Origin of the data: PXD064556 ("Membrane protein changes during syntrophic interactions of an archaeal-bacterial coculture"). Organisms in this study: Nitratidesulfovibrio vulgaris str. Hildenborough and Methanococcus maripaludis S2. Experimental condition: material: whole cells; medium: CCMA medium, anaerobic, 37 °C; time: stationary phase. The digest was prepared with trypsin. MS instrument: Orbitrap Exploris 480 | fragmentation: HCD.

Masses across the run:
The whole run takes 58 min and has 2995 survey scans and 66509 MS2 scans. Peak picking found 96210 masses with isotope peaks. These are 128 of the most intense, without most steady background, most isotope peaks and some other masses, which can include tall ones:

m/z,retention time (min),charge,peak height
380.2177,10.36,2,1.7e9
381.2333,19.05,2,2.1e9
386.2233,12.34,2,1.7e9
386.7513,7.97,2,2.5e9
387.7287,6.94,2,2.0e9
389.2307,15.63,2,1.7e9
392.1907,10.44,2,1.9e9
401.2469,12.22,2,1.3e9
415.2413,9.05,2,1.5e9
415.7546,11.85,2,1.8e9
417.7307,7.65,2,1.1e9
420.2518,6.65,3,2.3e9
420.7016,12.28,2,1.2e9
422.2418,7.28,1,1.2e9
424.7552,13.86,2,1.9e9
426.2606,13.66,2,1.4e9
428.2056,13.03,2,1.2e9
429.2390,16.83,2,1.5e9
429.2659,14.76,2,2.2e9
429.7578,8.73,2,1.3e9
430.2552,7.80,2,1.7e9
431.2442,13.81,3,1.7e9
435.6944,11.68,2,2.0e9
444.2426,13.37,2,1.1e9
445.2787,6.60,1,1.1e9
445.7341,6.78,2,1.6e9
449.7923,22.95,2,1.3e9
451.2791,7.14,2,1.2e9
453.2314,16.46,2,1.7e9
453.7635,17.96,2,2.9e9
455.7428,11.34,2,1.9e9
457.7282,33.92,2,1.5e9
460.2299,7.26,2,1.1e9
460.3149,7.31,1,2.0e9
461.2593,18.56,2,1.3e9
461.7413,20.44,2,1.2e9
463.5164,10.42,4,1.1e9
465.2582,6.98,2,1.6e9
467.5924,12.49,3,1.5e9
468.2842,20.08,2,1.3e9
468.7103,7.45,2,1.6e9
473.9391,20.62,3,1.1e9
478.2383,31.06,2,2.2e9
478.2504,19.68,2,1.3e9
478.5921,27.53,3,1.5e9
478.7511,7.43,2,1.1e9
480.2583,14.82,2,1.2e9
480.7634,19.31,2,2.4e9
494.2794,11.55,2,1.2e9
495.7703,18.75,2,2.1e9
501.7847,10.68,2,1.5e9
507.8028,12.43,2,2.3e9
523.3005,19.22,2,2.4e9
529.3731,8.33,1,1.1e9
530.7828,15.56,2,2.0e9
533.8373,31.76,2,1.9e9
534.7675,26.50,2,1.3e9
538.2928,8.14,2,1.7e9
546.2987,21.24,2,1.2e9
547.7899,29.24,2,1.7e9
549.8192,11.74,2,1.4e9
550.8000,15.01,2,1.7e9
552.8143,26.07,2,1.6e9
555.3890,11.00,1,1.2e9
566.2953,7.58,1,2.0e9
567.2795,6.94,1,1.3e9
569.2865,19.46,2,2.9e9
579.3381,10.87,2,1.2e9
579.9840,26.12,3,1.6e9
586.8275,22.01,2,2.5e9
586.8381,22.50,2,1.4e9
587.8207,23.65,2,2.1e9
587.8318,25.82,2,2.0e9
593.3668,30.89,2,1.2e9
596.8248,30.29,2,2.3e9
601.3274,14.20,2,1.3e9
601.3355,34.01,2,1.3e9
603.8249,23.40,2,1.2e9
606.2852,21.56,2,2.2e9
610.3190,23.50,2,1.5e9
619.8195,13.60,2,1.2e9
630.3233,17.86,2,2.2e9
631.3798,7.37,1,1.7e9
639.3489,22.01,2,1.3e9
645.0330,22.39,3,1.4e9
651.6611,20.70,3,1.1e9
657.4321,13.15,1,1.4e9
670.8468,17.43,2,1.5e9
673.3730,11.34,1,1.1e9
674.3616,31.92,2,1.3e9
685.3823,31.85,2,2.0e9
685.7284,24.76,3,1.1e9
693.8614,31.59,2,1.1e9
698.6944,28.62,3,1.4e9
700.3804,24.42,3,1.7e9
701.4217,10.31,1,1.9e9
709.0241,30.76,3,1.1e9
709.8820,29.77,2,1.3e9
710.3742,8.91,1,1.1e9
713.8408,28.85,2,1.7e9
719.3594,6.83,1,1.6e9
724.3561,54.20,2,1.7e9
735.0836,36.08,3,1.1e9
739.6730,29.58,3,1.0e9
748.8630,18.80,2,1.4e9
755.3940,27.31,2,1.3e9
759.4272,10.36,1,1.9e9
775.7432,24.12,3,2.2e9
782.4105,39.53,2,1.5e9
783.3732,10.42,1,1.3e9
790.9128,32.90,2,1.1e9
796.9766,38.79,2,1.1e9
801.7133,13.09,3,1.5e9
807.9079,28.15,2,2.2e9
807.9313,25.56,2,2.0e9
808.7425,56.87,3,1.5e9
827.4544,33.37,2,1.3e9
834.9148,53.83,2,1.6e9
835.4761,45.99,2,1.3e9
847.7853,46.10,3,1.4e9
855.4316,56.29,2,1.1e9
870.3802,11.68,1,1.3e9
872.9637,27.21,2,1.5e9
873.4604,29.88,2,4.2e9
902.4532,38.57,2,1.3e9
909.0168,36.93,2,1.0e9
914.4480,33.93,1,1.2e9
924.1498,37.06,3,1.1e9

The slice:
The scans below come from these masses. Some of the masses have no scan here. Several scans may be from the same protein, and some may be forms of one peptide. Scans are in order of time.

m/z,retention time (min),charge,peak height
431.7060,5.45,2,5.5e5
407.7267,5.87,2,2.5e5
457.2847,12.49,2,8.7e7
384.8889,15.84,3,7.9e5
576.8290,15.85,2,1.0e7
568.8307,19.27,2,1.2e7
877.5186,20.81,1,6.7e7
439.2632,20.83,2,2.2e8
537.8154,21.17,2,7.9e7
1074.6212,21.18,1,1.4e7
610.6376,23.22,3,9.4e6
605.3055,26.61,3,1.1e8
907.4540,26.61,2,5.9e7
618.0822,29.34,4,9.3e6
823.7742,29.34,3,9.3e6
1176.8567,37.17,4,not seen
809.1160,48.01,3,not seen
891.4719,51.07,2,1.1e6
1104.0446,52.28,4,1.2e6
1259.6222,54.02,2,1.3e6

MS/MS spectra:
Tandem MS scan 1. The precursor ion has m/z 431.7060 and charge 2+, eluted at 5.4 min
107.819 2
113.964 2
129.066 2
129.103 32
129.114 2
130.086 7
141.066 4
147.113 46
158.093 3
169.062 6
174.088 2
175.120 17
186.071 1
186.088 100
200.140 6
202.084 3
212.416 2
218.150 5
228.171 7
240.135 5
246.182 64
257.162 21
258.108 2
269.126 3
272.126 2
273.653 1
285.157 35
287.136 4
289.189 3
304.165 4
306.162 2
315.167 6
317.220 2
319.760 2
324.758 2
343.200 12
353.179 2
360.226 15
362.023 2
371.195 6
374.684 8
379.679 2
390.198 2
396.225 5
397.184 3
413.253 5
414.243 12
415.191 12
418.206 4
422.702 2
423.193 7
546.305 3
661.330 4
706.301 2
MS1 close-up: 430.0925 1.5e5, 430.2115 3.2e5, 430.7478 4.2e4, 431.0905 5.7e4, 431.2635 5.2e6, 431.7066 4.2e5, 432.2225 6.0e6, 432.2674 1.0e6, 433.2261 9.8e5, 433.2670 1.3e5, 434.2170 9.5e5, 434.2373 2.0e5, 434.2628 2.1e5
Peptide matches:
#1 NSDKNER 90%
Source protein: thymine-DNA glycosylase (nth1, Q6LZT6, Methanococcus maripaludis)
Assignments: 129.114 (imm R); 158.093 (y1-NH3+); 174.088 (a2+); 175.120 (y1+); 202.084 (b2+); 273.653 (y4++); 287.136 (y2-NH3+); 304.165 (y2+); 374.684 (y6++); 418.206 (y3+); 422.702 (precursor-H2O++); 423.193 (precursor-NH3++); 546.305 (y4+); 661.330 (y5+)

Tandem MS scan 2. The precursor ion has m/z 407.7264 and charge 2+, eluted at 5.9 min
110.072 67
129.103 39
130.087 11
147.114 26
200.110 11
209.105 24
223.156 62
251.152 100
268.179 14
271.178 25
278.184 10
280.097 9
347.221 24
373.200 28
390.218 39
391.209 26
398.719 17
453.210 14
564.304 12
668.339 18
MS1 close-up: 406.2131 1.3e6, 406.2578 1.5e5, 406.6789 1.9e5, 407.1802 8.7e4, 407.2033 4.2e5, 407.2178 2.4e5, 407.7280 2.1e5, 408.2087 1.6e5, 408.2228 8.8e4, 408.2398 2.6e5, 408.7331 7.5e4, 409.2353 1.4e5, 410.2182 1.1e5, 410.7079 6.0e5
Peptide matches:
#1 HLSDSKK 50%
Source protein: thymine-DNA glycosylase (nth1, Q6LZT6, Methanococcus maripaludis), if the peptide is right
Assignments: 110.072 (imm H); 129.103 (y1-H2O+); 130.087 (y1-NH3+); 147.114 (y1+); 223.156 (a2+); 251.152 (b2+); 398.719 (precursor-H2O++); 453.210 (b4+); 564.304 (y5+); 668.339 (b6+)

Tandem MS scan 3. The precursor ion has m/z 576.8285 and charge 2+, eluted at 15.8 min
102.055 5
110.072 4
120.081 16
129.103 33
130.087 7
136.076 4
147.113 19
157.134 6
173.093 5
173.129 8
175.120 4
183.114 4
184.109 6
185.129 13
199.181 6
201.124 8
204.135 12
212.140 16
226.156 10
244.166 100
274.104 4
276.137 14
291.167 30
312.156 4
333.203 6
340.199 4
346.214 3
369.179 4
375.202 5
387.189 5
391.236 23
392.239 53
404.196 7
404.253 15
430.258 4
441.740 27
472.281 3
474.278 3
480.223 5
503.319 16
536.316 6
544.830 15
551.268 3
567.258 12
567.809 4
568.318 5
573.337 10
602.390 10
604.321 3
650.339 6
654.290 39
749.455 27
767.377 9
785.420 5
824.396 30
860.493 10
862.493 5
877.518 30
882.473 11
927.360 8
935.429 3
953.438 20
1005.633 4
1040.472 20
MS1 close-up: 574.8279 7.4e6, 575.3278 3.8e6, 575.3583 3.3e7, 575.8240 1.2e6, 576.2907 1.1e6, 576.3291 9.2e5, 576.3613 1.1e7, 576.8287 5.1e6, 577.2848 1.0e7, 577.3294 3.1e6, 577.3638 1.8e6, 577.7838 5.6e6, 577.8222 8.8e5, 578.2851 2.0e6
Peptide matches:
#1 M(ox)KQFVVISGK 99%
Source protein: Iron-sulfur cluster-binding/ATPase domain protein (DVU_2103, Q72A94, Nitratidesulfovibrio vulgaris)
Assignments: 120.081 (imm F); 129.103 (y1-H2O+); 130.087 (y1-NH3+); 147.113 (y1+); 204.135 (y2+); 212.140 (b2-CH4SO+); 276.137 (b2+); 291.167 (y3+); 340.199 (b3-CH4SO+); 346.214 (int FVV); 375.202 (b6++); 404.196 (b3+); 404.253 (y4+); 430.258 (y8-H2O++); 503.319 (y5+); 544.830 (precursor-CH4SO++); 551.268 (b4+); 568.318 (precursor-NH3++); 602.390 (y6+); 650.339 (b5+); 749.455 (y7+); 860.493 (y8-NH3+); 862.493 (b7+); 877.518 (y8+)
Another precursor seems to contribute: LSEGLSSSMSR (2+, m/z 577.28): 175.120 (y1+); 201.124 (b2+); 387.189 (b4+); 480.223 (y4+); 567.258 (y5+); 654.290 (y6+); 767.377 (y7+); 824.396 (y8+); 953.438 (y9+); 1040.472 (y10+)

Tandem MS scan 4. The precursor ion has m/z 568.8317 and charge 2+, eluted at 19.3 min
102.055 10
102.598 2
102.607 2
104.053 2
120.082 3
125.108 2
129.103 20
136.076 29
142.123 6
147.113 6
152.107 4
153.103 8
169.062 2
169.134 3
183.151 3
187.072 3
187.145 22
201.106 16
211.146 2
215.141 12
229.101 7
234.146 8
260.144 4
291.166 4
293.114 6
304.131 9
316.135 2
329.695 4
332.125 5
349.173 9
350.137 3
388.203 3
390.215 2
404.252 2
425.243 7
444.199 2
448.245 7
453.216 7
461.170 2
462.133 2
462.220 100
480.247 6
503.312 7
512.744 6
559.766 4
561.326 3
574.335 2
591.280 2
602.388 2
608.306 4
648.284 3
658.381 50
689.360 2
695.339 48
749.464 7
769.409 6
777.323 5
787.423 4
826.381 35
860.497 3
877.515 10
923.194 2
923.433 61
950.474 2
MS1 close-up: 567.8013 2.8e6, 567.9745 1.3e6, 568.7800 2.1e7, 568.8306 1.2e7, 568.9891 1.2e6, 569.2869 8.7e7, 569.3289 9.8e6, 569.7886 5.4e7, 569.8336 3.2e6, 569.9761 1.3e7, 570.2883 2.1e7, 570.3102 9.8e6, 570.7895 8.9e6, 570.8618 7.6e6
Against scan 3, the neutral mass is about 15.99 Da lighter. Recurring here: that scan's y1+, y3+, y4+, y5+, y6+, y7+ and y8+. Moved by the same mass: scan 3's b2+ to 260.144, b3+ to 388.203.
Peptide matches:
#1 MKQFVVISGK 90%
Source protein: Iron-sulfur cluster-binding/ATPase domain protein (DVU_2103, Q72A94, Nitratidesulfovibrio vulgaris)
Assignments: 104.053 (imm M); 120.082 (imm F); 129.103 (y1-H2O+); 147.113 (y1+); 260.144 (b2+); 291.166 (y3+); 388.203 (b3+); 404.252 (y4+); 503.312 (y5+); 602.388 (y6+); 749.464 (y7+); 860.497 (y8-NH3+); 877.515 (y8+)
Another precursor seems to contribute: LTPMSQGFEK (2+, m/z 569.29): 215.141 (b2+); 480.247 (y4+); 608.306 (y5+); 695.339 (y6+); 826.381 (y7+); 923.433 (y8+)

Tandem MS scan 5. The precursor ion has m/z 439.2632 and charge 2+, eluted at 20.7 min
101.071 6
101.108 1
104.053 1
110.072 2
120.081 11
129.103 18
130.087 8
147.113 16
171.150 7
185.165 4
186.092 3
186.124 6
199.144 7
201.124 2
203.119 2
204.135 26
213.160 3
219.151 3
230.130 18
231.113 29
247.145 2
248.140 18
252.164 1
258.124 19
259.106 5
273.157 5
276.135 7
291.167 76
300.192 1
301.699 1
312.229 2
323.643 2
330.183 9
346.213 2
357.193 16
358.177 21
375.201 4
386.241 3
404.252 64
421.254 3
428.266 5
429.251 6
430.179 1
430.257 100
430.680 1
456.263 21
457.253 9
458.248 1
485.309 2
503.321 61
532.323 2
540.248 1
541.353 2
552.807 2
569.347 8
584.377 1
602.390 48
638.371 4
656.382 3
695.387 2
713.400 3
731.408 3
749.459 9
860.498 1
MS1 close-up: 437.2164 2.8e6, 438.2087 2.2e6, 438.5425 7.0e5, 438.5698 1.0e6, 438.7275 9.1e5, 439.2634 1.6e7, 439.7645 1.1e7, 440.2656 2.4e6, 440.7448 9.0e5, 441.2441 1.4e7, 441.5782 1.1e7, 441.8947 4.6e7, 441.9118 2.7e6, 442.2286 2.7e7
Compared with scan 4, this peptide measures about 259.14 Da lighter. The peaks in common include that scan's y1+, y3+, y4+, y5+, y6+ and y7+.
Peptide matches:
#1 QFVVISGK 99%
Source protein: Iron-sulfur cluster-binding/ATPase domain protein (DVU_2103, Q72A94, Nitratidesulfovibrio vulgaris)
Assignments: 101.071 (a1+); 101.108 (imm K); 120.081 (imm F); 129.103 (y1-H2O+); 130.087 (y1-NH3+); 147.113 (y1+); 171.150 (int VV-CO); 185.165 (int VI-CO); 186.124 (y2-H2O+); 199.144 (int VV); 201.124 (int IS); 204.135 (y2+); 213.160 (int VI); 219.151 (int FV-CO); 247.145 (int FV); 248.140 (a2+); 252.164 (y5++); 258.124 (b2-H2O+); 259.106 (b2-NH3+); 273.157 (y3-H2O+); 276.135 (b2+); 291.167 (y3+); 300.192 (int VIS); 301.699 (y6++); 312.229 (int VVI); 346.213 (int FVV); 357.193 (b3-H2O+); 358.177 (b3-NH3+); 375.201 (b3+); 386.241 (y4-H2O+); 404.252 (y4+); 430.257 (precursor-H2O++); 456.263 (b4-H2O+); 485.309 (y5-H2O+); 503.321 (y5+); 569.347 (b5-H2O+); 584.377 (y6-H2O+); 602.390 (y6+); 656.382 (b6-H2O+); 713.400 (b7-H2O+); 731.408 (b7+); 749.459 (y7+)

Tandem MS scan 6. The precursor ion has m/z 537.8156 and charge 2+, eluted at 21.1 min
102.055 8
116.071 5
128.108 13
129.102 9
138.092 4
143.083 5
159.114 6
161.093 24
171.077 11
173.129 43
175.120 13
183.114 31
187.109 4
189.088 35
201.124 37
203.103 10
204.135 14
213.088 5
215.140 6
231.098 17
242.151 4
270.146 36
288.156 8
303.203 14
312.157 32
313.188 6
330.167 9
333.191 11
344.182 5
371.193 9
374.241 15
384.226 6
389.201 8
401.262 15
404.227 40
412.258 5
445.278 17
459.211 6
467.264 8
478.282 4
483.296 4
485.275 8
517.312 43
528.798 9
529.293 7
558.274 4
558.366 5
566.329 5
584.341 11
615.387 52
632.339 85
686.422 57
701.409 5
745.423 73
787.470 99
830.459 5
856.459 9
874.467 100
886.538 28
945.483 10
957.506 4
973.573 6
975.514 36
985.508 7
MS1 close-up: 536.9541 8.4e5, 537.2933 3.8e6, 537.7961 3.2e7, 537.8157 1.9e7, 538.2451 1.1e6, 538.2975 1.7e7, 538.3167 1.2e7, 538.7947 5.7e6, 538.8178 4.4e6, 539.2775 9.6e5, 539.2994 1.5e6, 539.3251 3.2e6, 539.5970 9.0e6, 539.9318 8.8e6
Peptide matches:
#1 TSVTAGLAAVGK 99%
Source protein: Iron-sulfur cluster-binding/ATPase domain protein (DVU_2103, Q72A94, Nitratidesulfovibrio vulgaris)
Assignments: 129.102 (y1-H2O+); 161.093 (a2+); 171.077 (b2-H2O+); 187.109 (y2-NH3+); 189.088 (b2+); 204.135 (y2+); 242.151 (int AGL); 270.146 (b3-H2O+); 288.156 (b3+); 303.203 (y3+); 313.188 (int AGLA); 371.193 (b4-H2O+); 374.241 (y4+); 389.201 (b4+); 445.278 (y5+); 478.282 (y11-H2O++); 558.366 (y6+); 615.387 (y7+); 686.422 (y8+); 787.470 (y9+); 886.538 (y10+); 973.573 (y11+)

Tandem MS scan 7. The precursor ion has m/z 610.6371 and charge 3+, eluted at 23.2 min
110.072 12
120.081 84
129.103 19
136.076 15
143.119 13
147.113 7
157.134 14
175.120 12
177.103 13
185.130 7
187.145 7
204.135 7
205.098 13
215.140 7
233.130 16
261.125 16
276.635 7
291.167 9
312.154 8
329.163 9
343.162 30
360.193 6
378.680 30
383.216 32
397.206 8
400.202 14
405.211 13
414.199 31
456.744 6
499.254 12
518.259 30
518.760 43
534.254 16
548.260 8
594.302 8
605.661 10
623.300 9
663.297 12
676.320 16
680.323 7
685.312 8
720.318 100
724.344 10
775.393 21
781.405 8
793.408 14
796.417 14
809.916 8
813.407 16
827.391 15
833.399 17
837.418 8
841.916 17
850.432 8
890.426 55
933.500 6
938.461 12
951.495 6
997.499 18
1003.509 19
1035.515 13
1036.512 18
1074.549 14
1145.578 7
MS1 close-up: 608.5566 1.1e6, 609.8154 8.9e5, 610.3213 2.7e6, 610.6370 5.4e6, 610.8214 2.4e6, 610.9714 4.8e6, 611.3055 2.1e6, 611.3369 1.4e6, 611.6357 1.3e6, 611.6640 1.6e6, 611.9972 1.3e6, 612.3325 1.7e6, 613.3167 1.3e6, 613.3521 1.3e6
Peptide matches:
#1 FGPM(ox)VHAALGIGEENSGK 99%
Source protein: Iron-sulfur cluster-binding/ATPase domain protein (DVU_2103, Q72A94, Nitratidesulfovibrio vulgaris)
Assignments: 110.072 (imm H); 120.081 (imm F); 129.103 (y1-H2O+); 147.113 (y1+); 177.103 (a2+); 204.135 (y2+); 205.098 (b2+); 291.167 (y3+); 343.162 (b6++); 378.680 (b7++); 405.211 (y4+); 414.199 (b8++); 499.254 (b10++); 534.254 (y5+); 548.260 (b5+); 623.300 (int PM(ox)VHAA); 663.297 (y6+); 685.312 (b6+); 720.318 (y7+); 781.405 (y16-CH4SO++); 809.916 (y17-CH4SO++); 813.407 (y16++); 827.391 (b8+); 833.399 (y8+); 841.916 (y17++); 890.426 (y9+); 933.500 (b10-CH4SO+); 997.499 (b10+); 1003.509 (y10+); 1074.549 (y11+); 1145.578 (y12+)
Another precursor seems to contribute: ALPYVQNMQR (2+, m/z 610.32): 175.120 (y1+); 185.130 (b2+); 676.320 (y5+); 775.393 (y6+); 938.461 (y7+); 1035.515 (y8+)

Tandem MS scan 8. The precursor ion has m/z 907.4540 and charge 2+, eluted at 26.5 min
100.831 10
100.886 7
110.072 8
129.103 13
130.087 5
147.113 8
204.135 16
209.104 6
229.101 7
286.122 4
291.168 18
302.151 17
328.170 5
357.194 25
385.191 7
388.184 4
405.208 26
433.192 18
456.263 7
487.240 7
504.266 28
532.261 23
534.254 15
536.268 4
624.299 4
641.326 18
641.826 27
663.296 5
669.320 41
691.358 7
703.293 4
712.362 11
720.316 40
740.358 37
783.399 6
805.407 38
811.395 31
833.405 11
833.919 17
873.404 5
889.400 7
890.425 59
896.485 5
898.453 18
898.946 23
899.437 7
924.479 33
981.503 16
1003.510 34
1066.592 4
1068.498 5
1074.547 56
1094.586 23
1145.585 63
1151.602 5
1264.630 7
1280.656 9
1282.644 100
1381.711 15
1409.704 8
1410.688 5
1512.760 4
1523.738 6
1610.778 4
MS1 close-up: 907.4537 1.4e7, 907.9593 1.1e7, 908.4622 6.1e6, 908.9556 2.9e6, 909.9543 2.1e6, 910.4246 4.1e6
Relative to scan 7, the neutral mass is about 16.00 Da lighter. Recurring here: that scan's y5+, y6+, y7+, y8+, y9+, y10+, y11+ and y12+. Shifted by that mass, divided by the ion's charge: that scan's b5+ to 532.261, b6+ to 669.320, b8+ to 811.395, b10+ to 981.503, y16++ to 805.407.
Peptide matches:
#1 FGPMVHAALGIGEENSGK 99%
Source protein: Iron-sulfur cluster-binding/ATPase domain protein (DVU_2103, Q72A94, Nitratidesulfovibrio vulgaris)
Assignments: 110.072 (imm H); 129.103 (y1-H2O+); 130.087 (y1-NH3+); 147.113 (y1+); 204.135 (y2+); 209.104 (int HA); 229.101 (int PM); 286.122 (int GPM); 291.168 (y3+); 302.151 (b3+); 328.170 (int PMV); 385.191 (int GPMV); 388.184 (y4-NH3+); 405.208 (y4+); 433.192 (b4+); 504.266 (a5+); 532.261 (b5+); 534.254 (y5+); 536.268 (int PMVHA); 641.326 (a6+); 641.826 (y13++); 663.296 (y6+); 669.320 (b6+); 691.358 (y14++); 703.293 (y7-NH3+); 712.362 (a7+); 720.316 (y7+); 740.358 (b7+); 783.399 (a8+); 805.407 (y16++); 811.395 (b8+); 833.405 (y8+); 833.919 (y17++); 873.404 (y9-NH3+); 890.425 (y9+); 896.485 (a9+); 898.453 (precursor-H2O++); 898.946 (precursor-NH3++); 924.479 (b9+); 981.503 (b10+); 1003.510 (y10+); 1066.592 (a11+); 1074.547 (y11+); 1094.586 (b11+); 1145.585 (y12+); 1151.602 (b12+); 1264.630 (y13-H2O+); 1280.656 (b13+); 1282.644 (y13+); 1381.711 (y14+); 1409.704 (b14+); 1512.760 (y15+); 1523.738 (b15+); 1610.778 (b16+)

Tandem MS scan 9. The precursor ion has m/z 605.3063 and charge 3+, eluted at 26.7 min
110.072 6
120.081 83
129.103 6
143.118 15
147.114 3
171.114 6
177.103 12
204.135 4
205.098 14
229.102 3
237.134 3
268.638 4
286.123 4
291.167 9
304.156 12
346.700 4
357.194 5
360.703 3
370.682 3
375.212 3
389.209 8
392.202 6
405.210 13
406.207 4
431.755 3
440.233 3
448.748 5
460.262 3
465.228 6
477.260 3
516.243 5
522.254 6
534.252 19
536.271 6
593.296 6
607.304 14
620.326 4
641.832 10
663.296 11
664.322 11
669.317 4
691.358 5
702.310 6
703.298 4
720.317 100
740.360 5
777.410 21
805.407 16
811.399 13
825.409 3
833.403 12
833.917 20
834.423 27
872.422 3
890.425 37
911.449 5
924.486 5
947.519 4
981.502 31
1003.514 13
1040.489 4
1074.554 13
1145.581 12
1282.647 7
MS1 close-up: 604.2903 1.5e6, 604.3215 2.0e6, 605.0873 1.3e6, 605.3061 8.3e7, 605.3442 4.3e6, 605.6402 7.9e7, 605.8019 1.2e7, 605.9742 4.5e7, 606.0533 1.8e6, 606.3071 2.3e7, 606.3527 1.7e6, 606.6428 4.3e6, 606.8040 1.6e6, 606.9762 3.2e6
The same neutral mass as scan 8, at another charge and at about the same time. Shared peaks include scan 8's y10+, y11+, y12+, y13+, y13++, y14++, y16++ and y17++.
Peptide matches:
#1 FGPMVHAALGIGEENSGK 99%
Source protein: Iron-sulfur cluster-binding/ATPase domain protein (DVU_2103, Q72A94, Nitratidesulfovibrio vulgaris)
Assignments: 110.072 (imm H); 120.081 (imm F); 129.103 (y1-H2O+); 143.118 (int LG-CO); 147.114 (y1+); 171.114 (int LG); 177.103 (a2+); 204.135 (y2+); 205.098 (b2+); 229.102 (int PM); 237.134 (int VH); 286.123 (int GPM); 291.167 (y3+); 370.682 (b7++); 405.210 (y4+); 406.207 (b8++); 465.228 (int PMVH); 516.243 (y5-H2O+); 534.252 (y5+); 536.271 (int PMVHA); 607.304 (int PMVHAA); 641.832 (y13++); 663.296 (y6+); 669.317 (b6+); 691.358 (y14++); 702.310 (y7-H2O+); 703.298 (y7-NH3+); 720.317 (y7+); 740.360 (b7+); 805.407 (y16++); 811.399 (b8+); 825.409 (y17-NH3++); 833.403 (y8+); 833.917 (y17++); 834.423 (y17++ M+1); 872.422 (y9-H2O+); 890.425 (y9+); 924.486 (b9+); 981.502 (b10+); 1003.514 (y10+); 1074.554 (y11+); 1145.581 (y12+); 1282.647 (y13+)

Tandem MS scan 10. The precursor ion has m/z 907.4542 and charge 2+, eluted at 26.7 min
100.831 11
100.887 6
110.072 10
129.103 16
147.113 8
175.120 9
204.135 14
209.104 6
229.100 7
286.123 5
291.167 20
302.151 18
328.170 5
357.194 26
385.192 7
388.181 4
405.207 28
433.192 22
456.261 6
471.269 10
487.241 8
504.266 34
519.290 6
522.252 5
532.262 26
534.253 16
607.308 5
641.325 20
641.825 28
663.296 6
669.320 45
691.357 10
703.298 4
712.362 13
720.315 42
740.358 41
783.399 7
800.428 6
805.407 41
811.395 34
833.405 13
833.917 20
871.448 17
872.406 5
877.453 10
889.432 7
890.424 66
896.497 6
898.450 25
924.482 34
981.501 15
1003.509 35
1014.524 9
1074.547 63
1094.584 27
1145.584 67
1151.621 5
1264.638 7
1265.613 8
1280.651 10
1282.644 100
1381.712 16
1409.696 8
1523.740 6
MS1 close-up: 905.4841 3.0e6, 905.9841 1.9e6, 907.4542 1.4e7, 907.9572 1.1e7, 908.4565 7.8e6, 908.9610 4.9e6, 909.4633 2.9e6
The same precursor as scan 8 and at about the same time. The peaks in common include that scan's y11+, y12+, y13+, y13++, y14+, y14++, y16++ and y17++.
Peptide matches:
#1 FGPMVHAALGIGEENSGK 99%
Source protein: Iron-sulfur cluster-binding/ATPase domain protein (DVU_2103, Q72A94, Nitratidesulfovibrio vulgaris)
Assignments: 110.072 (imm H); 129.103 (y1-H2O+); 147.113 (y1+); 204.135 (y2+); 209.104 (int HA); 229.100 (int PM); 286.123 (int GPM); 291.167 (y3+); 302.151 (b3+); 328.170 (int PMV); 385.192 (int GPMV); 388.181 (y4-NH3+); 405.207 (y4+); 433.192 (b4+); 504.266 (a5+); 532.262 (b5+); 534.253 (y5+); 607.308 (int PMVHAA); 641.325 (a6+); 641.825 (y13++); 663.296 (y6+); 669.320 (b6+); 691.357 (y14++); 703.298 (y7-NH3+); 712.362 (a7+); 720.315 (y7+); 740.358 (b7+); 783.399 (a8+); 805.407 (y16++); 811.395 (b8+); 833.405 (y8+); 833.917 (y17++); 872.406 (y9-H2O+); 890.424 (y9+); 898.450 (precursor-H2O++); 924.482 (b9+); 981.501 (b10+); 1003.509 (y10+); 1074.547 (y11+); 1094.584 (b11+); 1145.584 (y12+); 1264.638 (y13-H2O+); 1265.613 (y13-NH3+); 1280.651 (b13+); 1282.644 (y13+); 1381.712 (y14+); 1409.696 (b14+); 1523.740 (b15+)

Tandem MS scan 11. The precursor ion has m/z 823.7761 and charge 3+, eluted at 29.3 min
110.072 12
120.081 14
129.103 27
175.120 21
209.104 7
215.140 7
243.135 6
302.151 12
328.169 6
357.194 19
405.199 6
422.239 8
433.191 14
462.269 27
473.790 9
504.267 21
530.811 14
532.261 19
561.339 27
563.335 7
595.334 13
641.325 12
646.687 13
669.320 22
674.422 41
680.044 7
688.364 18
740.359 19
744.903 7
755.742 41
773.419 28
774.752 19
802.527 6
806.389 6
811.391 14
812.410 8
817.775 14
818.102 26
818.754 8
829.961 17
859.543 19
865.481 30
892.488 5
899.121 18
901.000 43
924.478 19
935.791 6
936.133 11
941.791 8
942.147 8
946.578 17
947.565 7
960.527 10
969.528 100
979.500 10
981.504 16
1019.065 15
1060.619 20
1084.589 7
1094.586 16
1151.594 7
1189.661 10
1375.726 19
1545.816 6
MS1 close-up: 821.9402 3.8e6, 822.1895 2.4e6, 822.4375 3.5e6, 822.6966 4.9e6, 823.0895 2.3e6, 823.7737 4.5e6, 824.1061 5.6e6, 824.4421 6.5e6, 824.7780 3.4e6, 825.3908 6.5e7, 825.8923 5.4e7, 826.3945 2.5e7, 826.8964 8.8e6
Relative to scan 9, the neutral mass is about 655.41 Da heavier. Shared peaks include scan 9's b6+, b7+, b8+, b9+ and b10+. Moved by the same mass: that scan's y1+ to 802.527 (y7+ here), y2+ to 859.543 (y8+ here), y3+ to 946.578 (y9+ here), y4+ to 1060.619 (y10+ here), y5+ to 1189.661 (y11+ here).
Peptide matches:
#1 FGPMVHAALGIGEENSGKLVSTVR 99%
Source protein: Iron-sulfur cluster-binding/ATPase domain protein (DVU_2103, Q72A94, Nitratidesulfovibrio vulgaris)
Assignments: 110.072 (imm H); 120.081 (imm F); 175.120 (y1+); 209.104 (int HA); 302.151 (b3+); 328.169 (int PMV); 405.199 (a4+); 433.191 (b4+); 462.269 (y4+); 473.790 (y9++); 504.267 (a5+); 530.811 (y10++); 532.261 (b5+); 561.339 (y5+); 595.334 (y11++); 641.325 (a6+); 669.320 (b6+); 674.422 (y6+); 688.364 (y13++); 740.359 (b7+); 744.903 (y14++); 755.742 (y22+++); 773.419 (y15++); 774.752 (y23+++); 802.527 (y7+); 811.391 (b8+); 817.775 (precursor-H2O+++); 818.102 (precursor-NH3+++); 829.961 (y16++); 859.543 (y8+); 865.481 (y17++); 892.488 (y18-NH3++); 901.000 (y18++); 924.478 (b9+); 946.578 (y9+); 960.527 (y19-H2O++); 969.528 (y19++); 981.504 (b10+); 1019.065 (y20++); 1060.619 (y10+); 1084.589 (y21++); 1094.586 (b11+); 1189.661 (y11+); 1375.726 (y13+); 1545.816 (y15+)

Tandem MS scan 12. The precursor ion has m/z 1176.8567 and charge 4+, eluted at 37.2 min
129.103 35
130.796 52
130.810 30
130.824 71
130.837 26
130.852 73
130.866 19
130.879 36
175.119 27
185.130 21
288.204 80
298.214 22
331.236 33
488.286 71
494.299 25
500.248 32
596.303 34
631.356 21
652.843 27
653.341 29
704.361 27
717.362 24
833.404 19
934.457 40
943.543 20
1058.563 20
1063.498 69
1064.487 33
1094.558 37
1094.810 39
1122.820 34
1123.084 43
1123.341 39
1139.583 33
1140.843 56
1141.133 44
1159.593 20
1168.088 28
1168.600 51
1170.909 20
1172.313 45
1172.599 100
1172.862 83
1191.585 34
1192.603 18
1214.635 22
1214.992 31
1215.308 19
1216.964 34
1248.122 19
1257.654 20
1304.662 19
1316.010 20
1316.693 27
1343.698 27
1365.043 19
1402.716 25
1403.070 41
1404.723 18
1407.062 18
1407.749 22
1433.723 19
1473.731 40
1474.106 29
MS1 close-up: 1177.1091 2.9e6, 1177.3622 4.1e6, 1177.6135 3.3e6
Peptide matches: no confident match

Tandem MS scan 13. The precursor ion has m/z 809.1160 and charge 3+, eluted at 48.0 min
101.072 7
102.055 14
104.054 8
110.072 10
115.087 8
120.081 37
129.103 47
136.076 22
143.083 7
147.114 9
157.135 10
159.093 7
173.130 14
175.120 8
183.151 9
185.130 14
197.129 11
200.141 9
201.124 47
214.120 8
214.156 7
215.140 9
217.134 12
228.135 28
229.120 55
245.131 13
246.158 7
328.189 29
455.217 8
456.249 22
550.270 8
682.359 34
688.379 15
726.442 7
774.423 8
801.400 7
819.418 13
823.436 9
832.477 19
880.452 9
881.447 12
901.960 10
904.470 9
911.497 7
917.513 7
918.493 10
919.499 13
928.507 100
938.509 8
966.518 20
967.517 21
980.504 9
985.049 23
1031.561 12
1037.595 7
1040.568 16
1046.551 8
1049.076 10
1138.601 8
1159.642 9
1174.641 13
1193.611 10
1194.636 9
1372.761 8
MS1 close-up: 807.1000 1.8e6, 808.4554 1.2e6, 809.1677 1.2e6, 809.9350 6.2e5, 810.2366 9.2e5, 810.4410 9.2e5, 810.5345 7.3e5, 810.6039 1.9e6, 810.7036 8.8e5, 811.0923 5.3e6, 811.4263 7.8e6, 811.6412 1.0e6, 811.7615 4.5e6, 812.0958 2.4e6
Peptide matches:
#1 DLVQIPIDELEKLVHPAGFYK isolated at M+1 99%
Source protein: thymine-DNA glycosylase (nth1, Q6LZT6, Methanococcus maripaludis)
Assignments: 101.072 (imm Q); 102.055 (imm E); 110.072 (imm H); 120.081 (imm F); 129.103 (y1-H2O+); 136.076 (imm Y); 147.114 (y1+); 200.141 (int VQ-CO); 201.124 (a2+); 228.135 (int VQ); 229.120 (b2+); 328.189 (b3+); 455.217 (int PIDE); 456.249 (b4+); 682.359 (y6+); 688.379 (b12-H2O++); 819.418 (y7+); 823.436 (y14++); 918.493 (y8+); 919.499 (y16-H2O++); 928.507 (y16++); 985.049 (y17++); 1040.568 (y18-NH3++); 1049.076 (y18++)

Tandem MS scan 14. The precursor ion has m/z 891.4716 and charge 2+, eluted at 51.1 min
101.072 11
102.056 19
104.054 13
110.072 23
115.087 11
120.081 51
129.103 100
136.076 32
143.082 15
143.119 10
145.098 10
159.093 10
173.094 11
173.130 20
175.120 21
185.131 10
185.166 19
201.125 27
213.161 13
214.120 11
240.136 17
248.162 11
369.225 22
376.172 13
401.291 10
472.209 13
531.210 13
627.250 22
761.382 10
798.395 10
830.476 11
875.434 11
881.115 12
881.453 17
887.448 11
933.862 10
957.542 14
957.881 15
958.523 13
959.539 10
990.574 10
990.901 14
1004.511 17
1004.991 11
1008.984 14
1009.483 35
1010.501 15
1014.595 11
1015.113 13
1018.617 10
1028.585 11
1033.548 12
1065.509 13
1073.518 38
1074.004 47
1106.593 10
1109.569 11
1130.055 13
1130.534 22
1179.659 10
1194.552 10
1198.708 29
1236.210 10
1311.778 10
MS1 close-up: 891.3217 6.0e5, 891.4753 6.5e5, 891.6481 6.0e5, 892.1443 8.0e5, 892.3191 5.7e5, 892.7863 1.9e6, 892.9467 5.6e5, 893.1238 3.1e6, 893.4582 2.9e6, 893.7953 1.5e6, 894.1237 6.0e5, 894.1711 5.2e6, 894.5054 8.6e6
Peptide matches: not identified

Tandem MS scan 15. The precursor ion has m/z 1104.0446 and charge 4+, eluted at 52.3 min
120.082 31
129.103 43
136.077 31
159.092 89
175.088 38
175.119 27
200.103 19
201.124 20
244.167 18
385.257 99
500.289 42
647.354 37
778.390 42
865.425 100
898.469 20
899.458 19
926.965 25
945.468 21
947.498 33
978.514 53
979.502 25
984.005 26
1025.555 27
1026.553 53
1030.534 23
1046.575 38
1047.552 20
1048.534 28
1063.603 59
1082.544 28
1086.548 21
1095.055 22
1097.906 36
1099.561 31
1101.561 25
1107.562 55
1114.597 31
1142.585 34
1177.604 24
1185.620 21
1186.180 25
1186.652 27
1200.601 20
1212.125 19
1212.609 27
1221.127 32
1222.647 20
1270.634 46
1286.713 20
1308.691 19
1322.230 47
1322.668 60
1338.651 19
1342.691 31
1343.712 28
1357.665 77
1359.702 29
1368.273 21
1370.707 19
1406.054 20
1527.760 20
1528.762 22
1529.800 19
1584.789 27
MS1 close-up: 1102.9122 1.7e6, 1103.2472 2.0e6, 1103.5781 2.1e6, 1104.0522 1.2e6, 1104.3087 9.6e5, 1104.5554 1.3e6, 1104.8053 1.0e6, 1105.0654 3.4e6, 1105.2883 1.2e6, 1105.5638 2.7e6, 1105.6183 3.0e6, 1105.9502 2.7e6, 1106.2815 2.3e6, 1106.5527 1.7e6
Peptide matches: none found

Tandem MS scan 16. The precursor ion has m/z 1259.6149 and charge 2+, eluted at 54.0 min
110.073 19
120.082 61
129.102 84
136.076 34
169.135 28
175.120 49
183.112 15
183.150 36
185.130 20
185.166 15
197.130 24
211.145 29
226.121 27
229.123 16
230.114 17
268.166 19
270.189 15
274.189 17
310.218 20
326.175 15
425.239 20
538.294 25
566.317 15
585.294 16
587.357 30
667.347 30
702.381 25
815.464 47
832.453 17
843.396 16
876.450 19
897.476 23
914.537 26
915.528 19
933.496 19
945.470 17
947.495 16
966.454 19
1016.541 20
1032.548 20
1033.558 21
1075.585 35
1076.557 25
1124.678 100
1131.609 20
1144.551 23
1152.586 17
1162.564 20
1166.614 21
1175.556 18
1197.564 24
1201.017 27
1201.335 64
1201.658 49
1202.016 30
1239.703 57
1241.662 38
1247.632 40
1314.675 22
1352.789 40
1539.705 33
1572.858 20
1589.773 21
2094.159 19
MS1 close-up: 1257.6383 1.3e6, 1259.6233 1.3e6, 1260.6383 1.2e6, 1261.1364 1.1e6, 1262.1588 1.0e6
Peptide matches: no peptide assigned

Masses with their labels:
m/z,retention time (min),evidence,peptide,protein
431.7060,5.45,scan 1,NSDKNER,nth1
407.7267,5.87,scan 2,HLSDSKK (uncertain),"nth1, if the peptide is right"
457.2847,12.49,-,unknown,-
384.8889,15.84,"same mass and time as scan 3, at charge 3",M(ox)KQFVVISGK,Iron-sulfur cluster-binding/ATPase domain protein (Q72A94)
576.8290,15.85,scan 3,M(ox)KQFVVISGK,Iron-sulfur cluster-binding/ATPase domain protein (Q72A94)
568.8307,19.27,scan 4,MKQFVVISGK,Iron-sulfur cluster-binding/ATPase domain protein (Q72A94)
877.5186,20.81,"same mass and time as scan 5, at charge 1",QFVVISGK,Iron-sulfur cluster-binding/ATPase domain protein (Q72A94)
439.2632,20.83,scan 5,QFVVISGK,Iron-sulfur cluster-binding/ATPase domain protein (Q72A94)
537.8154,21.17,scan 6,TSVTAGLAAVGK,Iron-sulfur cluster-binding/ATPase domain protein (Q72A94)
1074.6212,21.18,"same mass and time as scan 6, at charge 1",TSVTAGLAAVGK,Iron-sulfur cluster-binding/ATPase domain protein (Q72A94)
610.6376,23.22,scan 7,FGPM(ox)VHAALGIGEENSGK,Iron-sulfur cluster-binding/ATPase domain protein (Q72A94)
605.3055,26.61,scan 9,FGPMVHAALGIGEENSGK,Iron-sulfur cluster-binding/ATPase domain protein (Q72A94)
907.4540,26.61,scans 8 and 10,FGPMVHAALGIGEENSGK,Iron-sulfur cluster-binding/ATPase domain protein (Q72A94)
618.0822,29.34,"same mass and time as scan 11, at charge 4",FGPMVHAALGIGEENSGKLVSTVR,Iron-sulfur cluster-binding/ATPase domain protein (Q72A94)
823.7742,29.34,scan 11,FGPMVHAALGIGEENSGKLVSTVR,Iron-sulfur cluster-binding/ATPase domain protein (Q72A94)
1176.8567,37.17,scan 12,unknown,-
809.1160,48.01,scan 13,DLVQIPIDELEKLVHPAGFYK isolated at M+1,nth1
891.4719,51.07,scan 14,unknown,-
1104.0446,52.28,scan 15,unknown,-
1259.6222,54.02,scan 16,unknown,-

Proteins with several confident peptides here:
- Scans 1 and 13: 2 peptides of thymine-DNA glycosylase (nth1, Q6LZT6, Methanococcus maripaludis). These scans cover residues 31-37 and 72-92 of its 356 residues. Scan 2 may belong here too.
- Scans 3, 4, 5, 6, 7, 8, 9, 10 and 11: 5 peptides of Iron-sulfur cluster-binding/ATPase domain protein (DVU_2103, Q72A94, Nitratidesulfovibrio vulgaris). These scans cover residues 1-10, 16-27 and 128-151 of its 287 residues.